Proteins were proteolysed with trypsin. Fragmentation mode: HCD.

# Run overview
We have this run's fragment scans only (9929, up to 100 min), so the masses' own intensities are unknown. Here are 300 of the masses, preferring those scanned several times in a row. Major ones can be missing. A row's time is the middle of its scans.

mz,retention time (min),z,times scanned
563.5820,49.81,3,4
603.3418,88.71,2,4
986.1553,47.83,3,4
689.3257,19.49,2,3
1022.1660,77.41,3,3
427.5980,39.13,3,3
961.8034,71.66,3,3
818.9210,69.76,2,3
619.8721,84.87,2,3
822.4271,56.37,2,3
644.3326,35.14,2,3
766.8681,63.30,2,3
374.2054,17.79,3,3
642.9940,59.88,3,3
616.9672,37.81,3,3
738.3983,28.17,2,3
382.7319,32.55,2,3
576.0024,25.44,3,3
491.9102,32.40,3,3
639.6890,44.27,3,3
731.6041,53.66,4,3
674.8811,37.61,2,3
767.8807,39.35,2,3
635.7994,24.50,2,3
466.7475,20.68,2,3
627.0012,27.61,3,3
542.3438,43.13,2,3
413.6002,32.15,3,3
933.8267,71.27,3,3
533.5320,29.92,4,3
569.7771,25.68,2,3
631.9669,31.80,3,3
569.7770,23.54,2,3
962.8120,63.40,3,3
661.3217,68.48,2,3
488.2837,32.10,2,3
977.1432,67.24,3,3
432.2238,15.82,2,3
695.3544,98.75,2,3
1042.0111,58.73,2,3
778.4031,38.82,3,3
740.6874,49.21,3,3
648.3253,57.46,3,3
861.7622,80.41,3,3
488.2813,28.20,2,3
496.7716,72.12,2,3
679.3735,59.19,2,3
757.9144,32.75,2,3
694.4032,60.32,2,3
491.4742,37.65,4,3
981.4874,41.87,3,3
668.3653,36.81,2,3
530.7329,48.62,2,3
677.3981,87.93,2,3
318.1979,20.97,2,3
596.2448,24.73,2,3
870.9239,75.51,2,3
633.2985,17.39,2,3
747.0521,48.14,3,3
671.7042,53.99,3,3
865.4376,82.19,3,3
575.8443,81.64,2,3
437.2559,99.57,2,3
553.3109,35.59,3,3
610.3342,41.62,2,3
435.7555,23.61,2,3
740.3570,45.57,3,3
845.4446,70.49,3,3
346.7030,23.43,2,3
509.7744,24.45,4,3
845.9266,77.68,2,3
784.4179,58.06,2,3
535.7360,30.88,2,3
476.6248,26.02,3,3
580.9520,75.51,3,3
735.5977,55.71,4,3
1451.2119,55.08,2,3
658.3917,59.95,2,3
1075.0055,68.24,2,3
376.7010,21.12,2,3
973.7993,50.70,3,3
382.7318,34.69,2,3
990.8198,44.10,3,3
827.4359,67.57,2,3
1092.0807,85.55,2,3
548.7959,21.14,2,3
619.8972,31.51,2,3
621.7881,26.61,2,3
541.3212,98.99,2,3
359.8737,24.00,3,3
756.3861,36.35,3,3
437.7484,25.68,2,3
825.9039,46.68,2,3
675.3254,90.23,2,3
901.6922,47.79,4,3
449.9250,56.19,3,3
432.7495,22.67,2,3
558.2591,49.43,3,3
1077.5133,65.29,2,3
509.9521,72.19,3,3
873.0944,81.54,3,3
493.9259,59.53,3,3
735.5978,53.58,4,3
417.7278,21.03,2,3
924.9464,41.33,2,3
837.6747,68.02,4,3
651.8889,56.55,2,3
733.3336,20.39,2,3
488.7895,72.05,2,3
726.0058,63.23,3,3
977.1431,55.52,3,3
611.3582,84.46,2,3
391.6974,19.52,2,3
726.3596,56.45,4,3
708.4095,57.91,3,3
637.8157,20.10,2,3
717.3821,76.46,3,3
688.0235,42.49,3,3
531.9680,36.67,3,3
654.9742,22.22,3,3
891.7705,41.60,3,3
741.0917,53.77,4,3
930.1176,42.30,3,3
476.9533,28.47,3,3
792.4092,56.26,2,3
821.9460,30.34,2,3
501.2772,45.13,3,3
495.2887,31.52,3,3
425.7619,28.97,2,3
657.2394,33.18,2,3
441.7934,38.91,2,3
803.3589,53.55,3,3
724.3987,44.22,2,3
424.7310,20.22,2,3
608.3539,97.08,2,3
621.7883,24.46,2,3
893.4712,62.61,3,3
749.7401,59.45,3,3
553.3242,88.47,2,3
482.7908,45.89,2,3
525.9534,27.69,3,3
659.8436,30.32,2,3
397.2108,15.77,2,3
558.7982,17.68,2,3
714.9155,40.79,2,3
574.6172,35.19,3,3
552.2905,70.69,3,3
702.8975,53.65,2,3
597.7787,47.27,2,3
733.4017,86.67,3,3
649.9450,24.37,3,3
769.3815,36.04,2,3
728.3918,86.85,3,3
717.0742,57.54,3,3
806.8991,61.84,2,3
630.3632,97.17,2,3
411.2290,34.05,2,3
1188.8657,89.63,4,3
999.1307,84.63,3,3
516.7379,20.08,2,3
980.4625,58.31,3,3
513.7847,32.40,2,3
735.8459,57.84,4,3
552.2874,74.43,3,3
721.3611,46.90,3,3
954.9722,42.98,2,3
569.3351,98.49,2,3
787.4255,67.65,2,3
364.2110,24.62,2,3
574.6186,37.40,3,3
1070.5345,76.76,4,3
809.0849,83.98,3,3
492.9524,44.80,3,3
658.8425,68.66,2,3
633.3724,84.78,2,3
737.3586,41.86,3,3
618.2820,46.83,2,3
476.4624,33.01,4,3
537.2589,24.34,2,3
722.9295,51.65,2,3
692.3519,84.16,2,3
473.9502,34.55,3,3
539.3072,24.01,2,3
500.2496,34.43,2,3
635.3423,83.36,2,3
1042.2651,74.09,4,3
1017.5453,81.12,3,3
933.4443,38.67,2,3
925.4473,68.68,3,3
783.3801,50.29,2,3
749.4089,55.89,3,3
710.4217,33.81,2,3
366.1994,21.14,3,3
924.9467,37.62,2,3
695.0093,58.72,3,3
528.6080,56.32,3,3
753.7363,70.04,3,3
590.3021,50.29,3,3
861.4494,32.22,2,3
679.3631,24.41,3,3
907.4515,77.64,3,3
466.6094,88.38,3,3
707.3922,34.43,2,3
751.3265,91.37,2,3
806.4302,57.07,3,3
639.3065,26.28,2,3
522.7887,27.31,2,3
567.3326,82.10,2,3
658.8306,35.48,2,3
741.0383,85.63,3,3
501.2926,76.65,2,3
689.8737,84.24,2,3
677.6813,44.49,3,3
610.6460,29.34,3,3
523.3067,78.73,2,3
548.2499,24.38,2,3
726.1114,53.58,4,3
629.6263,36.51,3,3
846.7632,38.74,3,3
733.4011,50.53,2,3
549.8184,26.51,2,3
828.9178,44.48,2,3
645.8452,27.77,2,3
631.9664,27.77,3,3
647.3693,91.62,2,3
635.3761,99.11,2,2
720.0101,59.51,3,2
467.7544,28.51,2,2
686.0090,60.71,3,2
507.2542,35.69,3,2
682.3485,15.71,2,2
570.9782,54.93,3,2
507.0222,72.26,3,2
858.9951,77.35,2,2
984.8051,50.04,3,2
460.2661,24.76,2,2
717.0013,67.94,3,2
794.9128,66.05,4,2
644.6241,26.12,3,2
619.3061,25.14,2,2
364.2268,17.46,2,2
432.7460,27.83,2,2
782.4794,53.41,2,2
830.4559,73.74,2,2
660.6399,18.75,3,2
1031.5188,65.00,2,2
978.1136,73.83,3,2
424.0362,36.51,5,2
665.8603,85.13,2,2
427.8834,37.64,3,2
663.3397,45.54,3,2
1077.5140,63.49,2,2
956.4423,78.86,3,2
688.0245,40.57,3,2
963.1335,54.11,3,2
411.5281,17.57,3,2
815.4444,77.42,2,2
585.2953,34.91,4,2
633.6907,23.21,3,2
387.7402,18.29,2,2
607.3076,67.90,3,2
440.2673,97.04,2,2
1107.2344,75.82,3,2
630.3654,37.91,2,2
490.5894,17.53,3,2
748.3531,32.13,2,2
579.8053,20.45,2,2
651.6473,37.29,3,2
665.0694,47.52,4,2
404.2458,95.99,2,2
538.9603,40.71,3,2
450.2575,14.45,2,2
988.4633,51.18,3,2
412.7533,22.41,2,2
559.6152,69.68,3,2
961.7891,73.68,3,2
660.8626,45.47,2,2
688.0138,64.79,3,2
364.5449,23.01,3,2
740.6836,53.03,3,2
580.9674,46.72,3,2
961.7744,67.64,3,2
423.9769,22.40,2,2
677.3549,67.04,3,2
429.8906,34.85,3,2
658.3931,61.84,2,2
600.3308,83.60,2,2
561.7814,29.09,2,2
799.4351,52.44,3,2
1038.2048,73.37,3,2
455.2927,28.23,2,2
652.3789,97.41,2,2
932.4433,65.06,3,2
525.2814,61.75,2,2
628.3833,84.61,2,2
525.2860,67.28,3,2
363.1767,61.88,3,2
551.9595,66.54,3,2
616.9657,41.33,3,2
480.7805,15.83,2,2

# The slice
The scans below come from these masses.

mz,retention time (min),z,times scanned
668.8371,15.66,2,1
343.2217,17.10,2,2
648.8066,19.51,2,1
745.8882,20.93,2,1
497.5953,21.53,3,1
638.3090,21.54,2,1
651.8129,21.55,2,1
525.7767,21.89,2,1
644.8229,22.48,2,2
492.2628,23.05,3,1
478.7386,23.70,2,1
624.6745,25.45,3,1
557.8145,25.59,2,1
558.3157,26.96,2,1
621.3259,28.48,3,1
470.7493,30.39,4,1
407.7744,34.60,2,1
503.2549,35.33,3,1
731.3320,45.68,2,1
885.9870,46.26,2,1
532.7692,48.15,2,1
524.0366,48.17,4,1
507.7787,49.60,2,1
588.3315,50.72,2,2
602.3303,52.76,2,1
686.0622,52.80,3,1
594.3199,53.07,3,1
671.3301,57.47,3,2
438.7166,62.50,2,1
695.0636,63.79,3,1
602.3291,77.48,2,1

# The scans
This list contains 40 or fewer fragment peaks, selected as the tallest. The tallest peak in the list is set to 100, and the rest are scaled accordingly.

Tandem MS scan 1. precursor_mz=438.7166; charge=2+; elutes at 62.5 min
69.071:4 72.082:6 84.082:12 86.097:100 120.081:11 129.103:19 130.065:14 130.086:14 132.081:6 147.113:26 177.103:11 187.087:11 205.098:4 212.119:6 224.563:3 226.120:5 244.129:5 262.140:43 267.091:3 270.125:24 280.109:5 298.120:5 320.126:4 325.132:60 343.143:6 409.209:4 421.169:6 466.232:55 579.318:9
Fragment assignments:
y1	147.113
y2	262.140
y3	409.209
y4	466.232
y5	579.318
b2	298.120
y1-H2O	129.103
y1-NH3	130.086
y2-H2O	244.129
b2-H2O	280.109
a2	270.125
int(GF-CO)	177.103
int(GF)	205.098
int(GFD)	320.126
K-NH3 immonium	84.082
L/I immonium	86.097
F immonium	120.081
Best candidate: [Gln->pyro-Glu]-QWIGFDK 99%

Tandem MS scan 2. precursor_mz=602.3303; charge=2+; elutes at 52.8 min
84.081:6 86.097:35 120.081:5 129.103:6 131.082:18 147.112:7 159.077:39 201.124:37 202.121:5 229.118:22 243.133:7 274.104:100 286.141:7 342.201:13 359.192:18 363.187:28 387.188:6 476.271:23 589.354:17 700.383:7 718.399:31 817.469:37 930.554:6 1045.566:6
Fragment assignments:
y1	147.112
y3	363.187
y4	476.271
y5	589.354
y6	718.399
y7	817.469
y8	930.554
y9	1045.566
b2	159.077
b3	274.104
b4	387.188
y1-H2O	129.103
y6-H2O	700.383
a2	131.082
a4	359.192
int(DI-CO)	201.124
int(DI)	229.118
int(EI)	243.133
int(GDI)	286.141
int(IVE)	342.201
K-NH3 immonium	84.081
L/I immonium	86.097
Best candidate: TGDIVEILTS[Formyl]K 50%; or TGDIVEILT[Formyl]SK 40%

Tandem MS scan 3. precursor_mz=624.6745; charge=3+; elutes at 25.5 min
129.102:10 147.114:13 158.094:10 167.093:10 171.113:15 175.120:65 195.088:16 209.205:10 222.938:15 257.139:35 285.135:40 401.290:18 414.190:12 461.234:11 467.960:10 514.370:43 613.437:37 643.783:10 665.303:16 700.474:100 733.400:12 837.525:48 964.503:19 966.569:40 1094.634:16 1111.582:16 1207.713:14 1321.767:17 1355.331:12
Fragment assignments:
y1	175.120
y3	401.290
y4	514.370
y5	613.437
y6	700.474
y7	837.525
y8	966.569
y9	1094.634
y10	1207.713
y11	1321.767
b2	171.113
b7	665.303
y1-NH3	158.094
int(GH-CO)	167.093
int(GH)	195.088
Best candidate: IGGEGHNLQEHSVILIR 99%

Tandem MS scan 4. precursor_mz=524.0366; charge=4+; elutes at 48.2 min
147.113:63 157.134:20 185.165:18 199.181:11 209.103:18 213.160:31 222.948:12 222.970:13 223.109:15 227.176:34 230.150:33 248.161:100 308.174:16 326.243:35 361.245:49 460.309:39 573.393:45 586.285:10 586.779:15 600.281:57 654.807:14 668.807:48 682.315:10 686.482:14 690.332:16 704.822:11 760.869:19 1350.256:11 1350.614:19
Fragment assignments:
y1	147.113
y2	248.161
y3	361.245
y4	460.309
y5	573.393
y6	686.482
b3	308.174
b11++	600.281
b12++	668.807
b14++	760.869
y2-H2O	230.150
int(LV-CO)	185.165
int(LL-CO)	199.181
int(AH)	209.103
int(LV)	213.160
int(LL)	227.176
int(LLV)	326.243
Best candidate: VAHVQVGNNLEHALLVLTK plus a calcium ion in place of two protons (+37.947 Da), site not determined 90%

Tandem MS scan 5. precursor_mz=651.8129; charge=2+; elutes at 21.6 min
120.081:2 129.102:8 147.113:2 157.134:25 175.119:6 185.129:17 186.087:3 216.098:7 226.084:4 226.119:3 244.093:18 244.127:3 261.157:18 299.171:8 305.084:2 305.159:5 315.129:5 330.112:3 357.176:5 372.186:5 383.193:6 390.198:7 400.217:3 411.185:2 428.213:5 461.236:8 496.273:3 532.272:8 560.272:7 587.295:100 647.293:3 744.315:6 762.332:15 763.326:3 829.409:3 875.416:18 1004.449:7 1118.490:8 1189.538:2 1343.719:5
Fragment assignments:
y1	147.113
y2	261.157
y7	762.332
y8	875.416
y9	1004.449
y10	1118.490
y11	1189.538
b2	185.129
b3	299.171
b4	428.213
y1-H2O	129.102
y2-NH3	244.127
y7-H2O	744.315
b4-NH3	411.185
a2	157.134
a4	400.217
int(ANE)	315.129
int(NEL)	357.176
Best candidate: LANELT[Formyl]DAADNK 85%

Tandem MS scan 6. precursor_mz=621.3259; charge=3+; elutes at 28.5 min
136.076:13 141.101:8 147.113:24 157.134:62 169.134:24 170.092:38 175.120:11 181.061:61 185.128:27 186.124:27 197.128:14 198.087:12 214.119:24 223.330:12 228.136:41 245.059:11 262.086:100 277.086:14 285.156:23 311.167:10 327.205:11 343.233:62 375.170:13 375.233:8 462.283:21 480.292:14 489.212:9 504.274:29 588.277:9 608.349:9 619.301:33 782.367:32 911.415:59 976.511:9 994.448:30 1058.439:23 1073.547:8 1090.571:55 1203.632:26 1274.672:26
Fragment assignments:
y1	147.113
y3	343.233
y4	480.292
y5	608.349
y9	976.511
y10	1090.571
y11	1203.632
y12	1274.672
b2	262.086
b3	375.170
b4	489.212
b5	588.277
y4-H2O	462.283
y10-NH3	1073.547
b2-CH4SO	198.087
b2-NH3	245.059
int(NVA)	285.156
Best candidate: NM[Oxidation]INVALNN[Ammonia-loss]GTLQHPVK 50%; or NM[Oxidation]INVALN[Ammonia-loss]NGTLQHPVK 20%

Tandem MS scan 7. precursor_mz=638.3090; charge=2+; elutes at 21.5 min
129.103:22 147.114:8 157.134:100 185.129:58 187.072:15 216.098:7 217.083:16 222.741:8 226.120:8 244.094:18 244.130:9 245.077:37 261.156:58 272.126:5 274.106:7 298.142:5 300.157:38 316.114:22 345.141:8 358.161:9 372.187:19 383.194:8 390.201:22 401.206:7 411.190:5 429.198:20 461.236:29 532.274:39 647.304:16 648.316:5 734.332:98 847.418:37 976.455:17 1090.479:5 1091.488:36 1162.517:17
Against scan 5, the neutral mass is about 27.01 Da lighter. Recurring here: scan 5's b2, y1 and y2. Shifted by that mass: that scan's y10 to 1091.488, y11 to 1162.517.
Fragment assignments:
y1	147.114
y2	261.156
y7	734.332
y8	847.418
y9	976.455
y10	1091.488
y11	1162.517
b2	185.129
b3	300.157
b4	429.198
y1-H2O	129.103
y2-NH3	244.130
b4-H2O	411.190
a2	157.134
a4	401.206
int(AN[Deamidated])	187.072
int(TD)	217.083
int(N[Deamidated]E)	245.077
int(AN[Deamidated]E)	316.114
int(N[Deamidated]EL)	358.161
Best candidate: LAN[Deamidated]ELTDAADNK 99%

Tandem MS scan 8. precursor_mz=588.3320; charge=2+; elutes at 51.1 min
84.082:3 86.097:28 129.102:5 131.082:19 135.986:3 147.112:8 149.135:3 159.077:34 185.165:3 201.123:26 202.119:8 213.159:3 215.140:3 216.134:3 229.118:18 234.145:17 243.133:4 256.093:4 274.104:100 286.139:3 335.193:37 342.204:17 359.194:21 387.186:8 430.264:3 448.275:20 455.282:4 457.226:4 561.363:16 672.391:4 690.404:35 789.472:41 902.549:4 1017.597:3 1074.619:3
Fragment assignments:
y1	147.112
y2	234.145
y3	335.193
y4	448.275
y5	561.363
y6	690.404
y7	789.472
y8	902.549
y9	1017.597
y10	1074.619
b2	159.077
b3	274.104
b4	387.186
y1-H2O	129.102
y2-H2O	216.134
y4-H2O	430.264
y6-H2O	672.391
b3-H2O	256.093
a2	131.082
a4	359.194
int(IV-CO)	185.165
int(DI-CO)	201.123
int(IV)	213.159
int(LT)	215.140
int(DI)	229.118
int(EI)	243.133
int(GDI)	286.139
int(IVE)	342.204
K-NH3 immonium	84.082
L/I immonium	86.097
Best candidate: TGDIVEILTSK 99%

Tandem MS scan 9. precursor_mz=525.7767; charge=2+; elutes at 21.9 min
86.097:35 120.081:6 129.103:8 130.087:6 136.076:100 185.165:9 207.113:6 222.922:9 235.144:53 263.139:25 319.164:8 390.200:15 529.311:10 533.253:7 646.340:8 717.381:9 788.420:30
Fragment assignments:
y3	319.164
y4	390.200
y5	533.253
y6	646.340
y7	717.381
y8	788.420
b2	263.139
y1-H2O	129.103
y1-NH3	130.087
a2	235.144
L/I immonium	86.097
Y immonium	136.076
Best candidate: VYAAIE[Methyl]AGDK 90%

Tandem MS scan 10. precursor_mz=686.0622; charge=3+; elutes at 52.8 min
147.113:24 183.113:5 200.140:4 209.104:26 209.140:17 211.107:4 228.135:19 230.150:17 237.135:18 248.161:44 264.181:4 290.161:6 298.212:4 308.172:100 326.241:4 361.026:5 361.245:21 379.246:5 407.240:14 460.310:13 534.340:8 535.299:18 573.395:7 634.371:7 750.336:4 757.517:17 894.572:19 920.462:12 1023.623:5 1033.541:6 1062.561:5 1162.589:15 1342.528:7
Relative to scan 4, the neutral mass is about 36.95 Da lighter. Recurring here: scan 4's b3, y1, y2, y3, y4 and y5.
Fragment assignments:
y1	147.113
y2	248.161
y3	361.245
y4	460.310
y5	573.395
y7	757.517
y8	894.572
y9	1023.623
b3	308.172
b4	407.240
b5	535.299
b6	634.371
b9	920.462
b10	1033.541
b11	1162.589
y2-H2O	230.150
b3-H2O	290.161
a4	379.246
int(VQ-CO)	200.140
int(AH)	209.104
int(HV-CO)	209.140
int(VQ)	228.135
int(HV)	237.135
int(ALL)	298.212
Best candidate: VAHVQVGNN[Deamidated]LEHALLVLTK 50%; or VAHVQVGN[Deamidated]NLEHALLVLTK 45%

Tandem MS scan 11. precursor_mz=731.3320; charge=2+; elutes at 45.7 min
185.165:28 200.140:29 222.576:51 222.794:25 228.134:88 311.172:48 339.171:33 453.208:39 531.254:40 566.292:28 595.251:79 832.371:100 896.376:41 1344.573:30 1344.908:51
Fragment assignments:
y5	595.251
y8	896.376
b4	453.208
b5	566.292
y5-CH4SO	531.254
a3	311.172
Best candidate: [Gln->pyro-Glu]-QNLNIDSVSEM[Oxidation]RG 90%

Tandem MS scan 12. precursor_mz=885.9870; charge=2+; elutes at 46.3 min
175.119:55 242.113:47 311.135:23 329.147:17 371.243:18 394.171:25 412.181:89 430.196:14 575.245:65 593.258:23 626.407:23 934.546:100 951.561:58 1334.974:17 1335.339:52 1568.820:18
Fragment assignments:
y1	175.119
y3	371.243
y5	626.407
y8	951.561
b3	242.113
b4	329.147
b5	430.196
b6	593.258
y8-NH3	934.546
b4-H2O	311.135
b5-H2O	412.181
b6-H2O	575.245
Best candidate: [Formyl]-VGGSTYQVPVEVRPVR 90%

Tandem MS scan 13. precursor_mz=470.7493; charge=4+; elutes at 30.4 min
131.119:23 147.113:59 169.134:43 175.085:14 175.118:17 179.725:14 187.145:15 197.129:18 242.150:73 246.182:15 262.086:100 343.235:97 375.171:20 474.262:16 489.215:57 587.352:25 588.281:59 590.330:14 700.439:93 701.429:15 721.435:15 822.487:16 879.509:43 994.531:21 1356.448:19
Fragment assignments:
y1	147.113
y2	246.182
y3	343.235
y6	721.435
y7	822.487
y8	879.509
y9	994.531
b2	262.086
b3	375.171
b4	489.215
b5	588.281
int(PV-CO)	169.134
int(PV)	197.129
int(LQ)	242.150
Best candidate: NM[Oxidation]INVALNN[Deamidated]GTLQHPVK 85%

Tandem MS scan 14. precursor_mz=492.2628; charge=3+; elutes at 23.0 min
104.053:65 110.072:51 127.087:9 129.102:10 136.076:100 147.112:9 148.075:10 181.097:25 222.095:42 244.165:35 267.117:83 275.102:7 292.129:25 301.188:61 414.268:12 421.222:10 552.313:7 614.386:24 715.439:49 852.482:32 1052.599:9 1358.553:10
Fragment assignments:
y1	147.112
y2	244.165
y3	301.188
y4	414.268
y6	614.386
y7	715.439
y8	852.482
y10	1052.599
y1-H2O	129.102
a2	267.117
int(YQ)	292.129
M immonium	104.053
H immonium	110.072
Y immonium	136.076
Best candidate: MYQSLHTTVIGPK 99%

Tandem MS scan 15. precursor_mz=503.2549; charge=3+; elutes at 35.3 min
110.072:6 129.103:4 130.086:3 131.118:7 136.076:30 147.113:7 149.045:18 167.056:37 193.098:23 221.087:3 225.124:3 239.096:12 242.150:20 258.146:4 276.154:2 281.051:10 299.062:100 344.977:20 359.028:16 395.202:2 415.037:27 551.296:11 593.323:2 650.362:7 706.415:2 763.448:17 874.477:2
Fragment assignments: -
Best candidate: unidentified

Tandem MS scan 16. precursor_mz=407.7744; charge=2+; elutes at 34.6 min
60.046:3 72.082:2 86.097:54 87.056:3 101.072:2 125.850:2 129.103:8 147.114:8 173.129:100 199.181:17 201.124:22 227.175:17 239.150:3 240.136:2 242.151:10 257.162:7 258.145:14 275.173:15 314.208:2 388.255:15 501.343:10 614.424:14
Fragment assignments:
y1	147.114
y2	275.173
y3	388.255
y4	501.343
y5	614.424
b2	201.124
b3	314.208
y1-H2O	129.103
y2-H2O	257.162
y2-NH3	258.145
a1	60.046
a2	173.129
int(LL-CO)	199.181
int(LL)	227.175
int(LQ)	242.151
L/I immonium	86.097
Q immonium	101.072
Best candidate: SLLLLQK 85%

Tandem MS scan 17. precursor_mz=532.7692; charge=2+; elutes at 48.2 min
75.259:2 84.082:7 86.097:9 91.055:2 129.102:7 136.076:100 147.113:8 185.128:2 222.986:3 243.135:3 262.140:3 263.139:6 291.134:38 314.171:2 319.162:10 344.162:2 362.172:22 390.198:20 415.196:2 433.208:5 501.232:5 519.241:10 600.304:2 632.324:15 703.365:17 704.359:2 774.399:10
Fragment assignments:
y1	147.113
y2	262.140
y3	319.162
y4	390.198
y5	519.241
y6	632.324
y7	703.365
y8	774.399
b2	291.134
b3	362.172
b4	433.208
y1-H2O	129.102
y5-H2O	501.232
b3-H2O	344.162
b4-H2O	415.196
a2	263.139
int(AI)	185.128
int(IE)	243.135
int(AIE)	314.171
K-NH3 immonium	84.082
L/I immonium	86.097
Y immonium	136.076
Best candidate: [Formyl]-VYAAIEAGDK 85%

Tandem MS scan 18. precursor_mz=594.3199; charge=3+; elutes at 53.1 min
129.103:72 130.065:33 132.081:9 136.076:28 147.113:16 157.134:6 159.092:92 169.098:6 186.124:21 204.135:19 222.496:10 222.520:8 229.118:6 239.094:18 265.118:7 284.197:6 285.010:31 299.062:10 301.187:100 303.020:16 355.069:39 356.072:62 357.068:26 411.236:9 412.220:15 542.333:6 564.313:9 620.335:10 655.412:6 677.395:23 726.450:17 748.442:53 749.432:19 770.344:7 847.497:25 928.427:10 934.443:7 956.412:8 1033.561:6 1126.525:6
Fragment assignments:
y1	147.113
y2	204.135
y3	301.187
y5	542.333
y6	655.412
y7	726.450
b2	186.124
b7	770.344
b8	956.412
b10	1126.525
y1-H2O	129.103
y4-H2O	411.236
y4-NH3	412.220
b2-NH3	169.098
a8	928.427
int(VAL)	284.197
Y immonium	136.076
W immonium	159.092
Best candidate: GKGNVEYWVALIQPGK with a sodium ion in place of a proton (+21.982 Da) (unlocalised) 90%

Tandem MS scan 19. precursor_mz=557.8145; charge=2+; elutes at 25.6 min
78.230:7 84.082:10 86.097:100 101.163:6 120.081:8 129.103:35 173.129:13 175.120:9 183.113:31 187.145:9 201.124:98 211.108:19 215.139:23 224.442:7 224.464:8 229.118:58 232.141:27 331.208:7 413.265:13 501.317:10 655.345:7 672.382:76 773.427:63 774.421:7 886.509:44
Fragment assignments:
y1	175.120
y2	232.141
y3	331.208
y5	501.317
y7	672.382
y8	773.427
y9	886.509
b2	229.118
y7-NH3	655.345
b2-H2O	211.108
a2	201.124
int(LT-CO)	187.145
int(LT)	215.139
L/I immonium	86.097
Best candidate: EVLTNGGLVGR 99%

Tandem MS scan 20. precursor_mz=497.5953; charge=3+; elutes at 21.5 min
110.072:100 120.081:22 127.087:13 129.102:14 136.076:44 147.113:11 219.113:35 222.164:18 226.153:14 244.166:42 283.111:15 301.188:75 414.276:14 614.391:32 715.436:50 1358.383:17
Against scan 14, the neutral mass is about 16.00 Da heavier. The peaks in common include scan 14's y1, y2, y3, y4, y6 and y7.
Fragment assignments:
y1	147.113
y2	244.166
y3	301.188
y4	414.276
y6	614.391
y7	715.436
y1-H2O	129.102
a2	283.111
H immonium	110.072
Y immonium	136.076
Best candidate: M[Oxidation]YQSLHTTVIGPK 99%

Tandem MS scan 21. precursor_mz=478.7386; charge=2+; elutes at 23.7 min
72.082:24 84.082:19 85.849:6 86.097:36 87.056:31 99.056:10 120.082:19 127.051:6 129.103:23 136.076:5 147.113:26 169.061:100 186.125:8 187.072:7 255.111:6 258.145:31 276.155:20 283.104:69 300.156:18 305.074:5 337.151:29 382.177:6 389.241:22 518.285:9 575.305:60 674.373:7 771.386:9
Fragment assignments:
y1	147.113
y2	276.155
y3	389.241
y4	518.285
y5	575.305
y6	674.373
b2	169.061
b3	283.104
b4	382.177
y1-H2O	129.103
y2-H2O	258.145
y7-NH3	771.386
a3	255.111
int(GE)	187.072
int(GEL)	300.156
V immonium	72.082
K-NH3 immonium	84.082
L/I immonium	86.097
N immonium	87.056
Best candidate: AN[Ammonia-loss]NVGELEK 55%; or ANN[Ammonia-loss]VGELEK 15%

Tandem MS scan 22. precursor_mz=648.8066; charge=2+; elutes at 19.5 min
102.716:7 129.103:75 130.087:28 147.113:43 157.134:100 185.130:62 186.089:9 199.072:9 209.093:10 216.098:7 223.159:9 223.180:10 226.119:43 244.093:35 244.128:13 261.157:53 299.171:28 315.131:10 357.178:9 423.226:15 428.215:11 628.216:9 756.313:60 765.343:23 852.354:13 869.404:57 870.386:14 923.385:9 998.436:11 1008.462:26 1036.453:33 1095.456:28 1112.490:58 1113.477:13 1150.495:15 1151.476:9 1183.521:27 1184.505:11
Relative to scan 5, the neutral mass is about 6.01 Da lighter. Shared peaks include scan 5's b2, b3, b4, y1 and y2. Moved by the same mass: that scan's y7 to 756.313, y8 to 869.404, y9 to 998.436, y10 to 1112.490, y11 to 1183.521.
Fragment assignments:
y1	147.113
y2	261.157
y7	756.313
y8	869.404
y9	998.436
y10	1112.490
y11	1183.521
b2	185.130
b3	299.171
b4	428.215
b10	1036.453
b11	1150.495
y1-H2O	129.103
y1-NH3	130.087
y2-NH3	244.128
y10-NH3	1095.456
a2	157.134
a10	1008.462
int(AN)	186.089
int(NE-CO)	216.098
int(NE)	244.093
int(ANE)	315.131
int(NEL)	357.178
Best candidate: LANELTDAADNK, carrying a sodium ion in place of a proton (+21.982 Da) at an undetermined site 90%

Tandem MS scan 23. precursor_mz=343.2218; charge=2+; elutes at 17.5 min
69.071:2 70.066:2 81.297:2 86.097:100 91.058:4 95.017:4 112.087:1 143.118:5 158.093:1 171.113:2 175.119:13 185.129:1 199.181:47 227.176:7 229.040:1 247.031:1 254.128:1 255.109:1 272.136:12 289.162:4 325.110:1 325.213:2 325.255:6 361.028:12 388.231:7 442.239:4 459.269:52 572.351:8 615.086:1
Fragment assignments:
y1	175.119
y3	289.162
y5	459.269
y6	572.351
b2	227.176
y1-NH3	158.093
y3-NH3	272.136
y5-NH3	442.239
a2	199.181
int(VA-CO)	143.118
int(VA)	171.113
L/I immonium	86.097
R-NH3 immonium	112.087
Best candidate: IIVAGGR 85%

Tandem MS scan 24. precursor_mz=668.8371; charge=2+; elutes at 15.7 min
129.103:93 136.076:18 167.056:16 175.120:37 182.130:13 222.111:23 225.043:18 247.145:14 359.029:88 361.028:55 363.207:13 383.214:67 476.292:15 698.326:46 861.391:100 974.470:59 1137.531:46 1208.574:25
Fragment assignments:
y1	175.120
y3	383.214
y6	698.326
y7	861.391
y8	974.470
y9	1137.531
y10	1208.574
b3	363.207
b4	476.292
b2-H2O	182.130
Y immonium	136.076
Best candidate: KAYLYAEDAHR 99%

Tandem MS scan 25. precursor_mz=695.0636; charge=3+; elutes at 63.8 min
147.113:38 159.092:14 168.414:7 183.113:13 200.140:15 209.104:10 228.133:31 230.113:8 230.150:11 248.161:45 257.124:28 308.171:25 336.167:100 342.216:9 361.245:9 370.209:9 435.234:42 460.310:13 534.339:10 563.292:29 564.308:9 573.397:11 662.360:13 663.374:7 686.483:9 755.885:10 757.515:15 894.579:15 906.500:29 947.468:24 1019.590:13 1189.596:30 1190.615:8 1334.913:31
Compared with scan 4, this peptide measures about 9.95 Da lighter. Recurring here: that scan's y1, y2, y3, y4, y5 and y6. Moved by the same mass, divided by the ion's charge: that scan's b14++ to 755.885.
Fragment assignments:
y1	147.113
y2	248.161
y3	361.245
y4	460.310
y5	573.397
y6	686.483
y7	757.515
y8	894.579
b3	336.167
b4	435.234
b5	563.292
b6	662.360
b9	947.468
b11	1189.596
b14++	755.885
y2-H2O	230.150
a3	308.171
int(VQ-CO)	200.140
int(AH)	209.104
int(VQ)	228.133
Best candidate: [Formyl]-VAHVQVGNNLEHALLVLTK 90%

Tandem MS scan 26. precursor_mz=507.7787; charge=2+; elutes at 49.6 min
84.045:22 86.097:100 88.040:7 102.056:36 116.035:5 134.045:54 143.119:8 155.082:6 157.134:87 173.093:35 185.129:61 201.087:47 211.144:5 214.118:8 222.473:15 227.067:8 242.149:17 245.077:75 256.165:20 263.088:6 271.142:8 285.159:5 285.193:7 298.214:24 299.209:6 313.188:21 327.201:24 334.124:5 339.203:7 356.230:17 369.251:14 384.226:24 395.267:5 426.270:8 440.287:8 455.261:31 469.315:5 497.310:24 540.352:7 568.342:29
Fragment assignments:
y1	134.045
y2	263.088
y3	334.124
b2	185.129
b3	298.214
b4	369.251
b5	440.287
b7	568.342
y1-H2O	116.035
y2-H2O	245.077
a2	157.134
a7	540.352
int(AE-CO)	173.093
int(AE)	201.087
int(AAA)	214.118
int(AGI)	242.149
int(LAA)	256.165
int(AAAG)	271.142
int(AAGI)	313.188
int(LAAA)	327.201
E-H2O immonium	84.045
L/I immonium	86.097
D immonium	88.040
E immonium	102.056
Best candidate: AILAAAGIAED 99%

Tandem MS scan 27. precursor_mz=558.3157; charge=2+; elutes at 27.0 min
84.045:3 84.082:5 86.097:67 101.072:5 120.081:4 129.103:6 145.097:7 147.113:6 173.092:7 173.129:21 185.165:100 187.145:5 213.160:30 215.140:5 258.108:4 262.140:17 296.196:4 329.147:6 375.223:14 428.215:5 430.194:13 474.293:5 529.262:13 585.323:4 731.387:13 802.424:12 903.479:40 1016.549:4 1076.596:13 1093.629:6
Fragment assignments:
y1	147.113
y2	262.140
y3	375.223
y4	474.293
y6	731.387
y7	802.424
y8	903.479
b2	213.160
y1-H2O	129.103
y5-NH3	585.323
b3-H2O	296.196
a2	185.165
int(TA-CO)	145.097
int(TA)	173.092
int(LT-CO)	187.145
int(LT)	215.140
int(EQ)	258.108
int(AEQ)	329.147
int(AEQV)	428.215
int(TAEQ)	430.194
E-H2O immonium	84.045
K-NH3 immonium	84.082
L/I immonium	86.097
Q immonium	101.072
Best candidate: VLTAEQVIDK 99%

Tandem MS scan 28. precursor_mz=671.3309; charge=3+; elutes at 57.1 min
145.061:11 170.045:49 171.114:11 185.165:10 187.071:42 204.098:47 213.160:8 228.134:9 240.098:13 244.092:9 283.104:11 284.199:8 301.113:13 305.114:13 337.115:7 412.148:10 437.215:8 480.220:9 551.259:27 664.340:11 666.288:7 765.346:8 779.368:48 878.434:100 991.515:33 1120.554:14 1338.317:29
Fragment assignments: -
Best candidate: unidentified

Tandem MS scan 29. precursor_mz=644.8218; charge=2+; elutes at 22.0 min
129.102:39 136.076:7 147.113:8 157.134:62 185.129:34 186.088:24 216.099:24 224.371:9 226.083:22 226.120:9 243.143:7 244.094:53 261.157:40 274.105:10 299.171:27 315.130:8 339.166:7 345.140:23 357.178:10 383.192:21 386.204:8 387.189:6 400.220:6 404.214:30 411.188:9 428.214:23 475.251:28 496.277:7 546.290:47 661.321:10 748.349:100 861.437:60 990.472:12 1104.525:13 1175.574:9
Fragment assignments: -
Best candidate: no reliable match

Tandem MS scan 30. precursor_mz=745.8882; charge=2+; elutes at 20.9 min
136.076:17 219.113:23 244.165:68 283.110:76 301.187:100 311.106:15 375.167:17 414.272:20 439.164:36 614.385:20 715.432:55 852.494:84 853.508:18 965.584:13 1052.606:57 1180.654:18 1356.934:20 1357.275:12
Same neutral mass as scan 20, at another charge. The peaks in common include scan 20's y2, y3, y4, y6 and y7.
Fragment assignments:
y2	244.165
y3	301.187
y4	414.272
y6	614.385
y7	715.432
y8	852.494
y9	965.584
y10	1052.606
y11	1180.654
b2	311.106
b3	439.164
b3-CH4SO	375.167
a2	283.110
Y immonium	136.076
Best candidate: M[Oxidation]YQSLHTTVIGPK 99%

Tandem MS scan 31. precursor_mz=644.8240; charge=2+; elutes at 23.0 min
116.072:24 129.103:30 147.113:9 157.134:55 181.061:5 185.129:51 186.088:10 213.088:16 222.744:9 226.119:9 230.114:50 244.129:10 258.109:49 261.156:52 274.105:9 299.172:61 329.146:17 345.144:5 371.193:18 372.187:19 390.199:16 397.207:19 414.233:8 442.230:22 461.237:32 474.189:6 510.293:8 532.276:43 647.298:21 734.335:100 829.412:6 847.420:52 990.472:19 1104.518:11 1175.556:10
Fragment assignments: -
Best candidate: unidentified

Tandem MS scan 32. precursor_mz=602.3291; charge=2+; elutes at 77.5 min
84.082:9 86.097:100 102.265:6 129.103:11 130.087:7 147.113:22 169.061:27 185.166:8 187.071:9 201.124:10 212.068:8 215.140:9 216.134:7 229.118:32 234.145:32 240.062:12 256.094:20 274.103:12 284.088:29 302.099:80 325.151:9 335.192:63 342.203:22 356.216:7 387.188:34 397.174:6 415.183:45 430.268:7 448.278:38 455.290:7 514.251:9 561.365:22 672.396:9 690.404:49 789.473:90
Against scan 8, this peptide measures about 27.99 Da heavier. Shared peaks include that scan's y1, y2, y3, y4, y5, y6 and y7. Shifted by that mass: scan 8's b2 to 187.071, b3 to 302.099, b4 to 415.183.
Fragment assignments:
y1	147.113
y2	234.145
y3	335.192
y4	448.278
y5	561.365
y6	690.404
y7	789.473
b2	187.071
b3	302.099
b4	415.183
b5	514.251
y1-H2O	129.103
y1-NH3	130.087
y2-H2O	216.134
y4-H2O	430.268
y6-H2O	672.396
b2-H2O	169.061
b3-H2O	284.088
b4-H2O	397.174
a3	274.103
a4	387.188
int(DI-CO)	201.124
int(LT)	215.140
int(DI)	229.118
int(IVE)	342.203
int(EIL)	356.216
int(IVEI)	455.290
K-NH3 immonium	84.082
L/I immonium	86.097
Best candidate: [Formyl]-TGDIVEILTSK 85%

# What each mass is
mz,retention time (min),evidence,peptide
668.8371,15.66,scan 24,KAYLYAEDAHR
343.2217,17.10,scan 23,IIVAGGR
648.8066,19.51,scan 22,LANELTDAADNK with a sodium ion in place of a proton (+21.982 Da) (unlocalised)
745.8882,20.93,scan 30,M[Oxidation]YQSLHTTVIGPK
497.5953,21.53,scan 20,M[Oxidation]YQSLHTTVIGPK
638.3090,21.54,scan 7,LAN[Deamidated]ELTDAADNK
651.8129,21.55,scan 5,LANELT[Formyl]DAADNK
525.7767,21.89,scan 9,VYAAIE[Methyl]AGDK
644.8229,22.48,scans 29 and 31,unlabelled
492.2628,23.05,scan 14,MYQSLHTTVIGPK
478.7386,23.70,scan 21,AN[Ammonia-loss]NVGELEK (uncertain)
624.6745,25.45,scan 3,IGGEGHNLQEHSVILIR
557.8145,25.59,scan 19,EVLTNGGLVGR
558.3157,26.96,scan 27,VLTAEQVIDK
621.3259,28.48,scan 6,NM[Oxidation]INVALNN[Ammonia-loss]GTLQHPVK (uncertain)
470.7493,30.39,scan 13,NM[Oxidation]INVALNN[Deamidated]GTLQHPVK
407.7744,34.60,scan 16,SLLLLQK
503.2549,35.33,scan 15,unlabelled
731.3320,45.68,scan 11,[Gln->pyro-Glu]-QNLNIDSVSEM[Oxidation]RG
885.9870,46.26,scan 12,[Formyl]-VGGSTYQVPVEVRPVR
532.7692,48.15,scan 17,[Formyl]-VYAAIEAGDK
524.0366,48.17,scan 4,"VAHVQVGNNLEHALLVLTK, carrying a calcium ion in place of two protons (+37.947 Da) at an undetermined site"
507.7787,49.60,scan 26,AILAAAGIAED
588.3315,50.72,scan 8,TGDIVEILTSK
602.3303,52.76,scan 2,TGDIVEILTS[Formyl]K (site uncertain)
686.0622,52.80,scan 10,VAHVQVGNN[Deamidated]LEHALLVLTK (site uncertain)
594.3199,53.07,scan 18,"GKGNVEYWVALIQPGK plus a sodium ion in place of a proton (+21.982 Da), site not determined"
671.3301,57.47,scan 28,unlabelled
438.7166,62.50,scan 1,[Gln->pyro-Glu]-QWIGFDK
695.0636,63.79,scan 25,[Formyl]-VAHVQVGNNLEHALLVLTK
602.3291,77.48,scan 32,[Formyl]-TGDIVEILTSK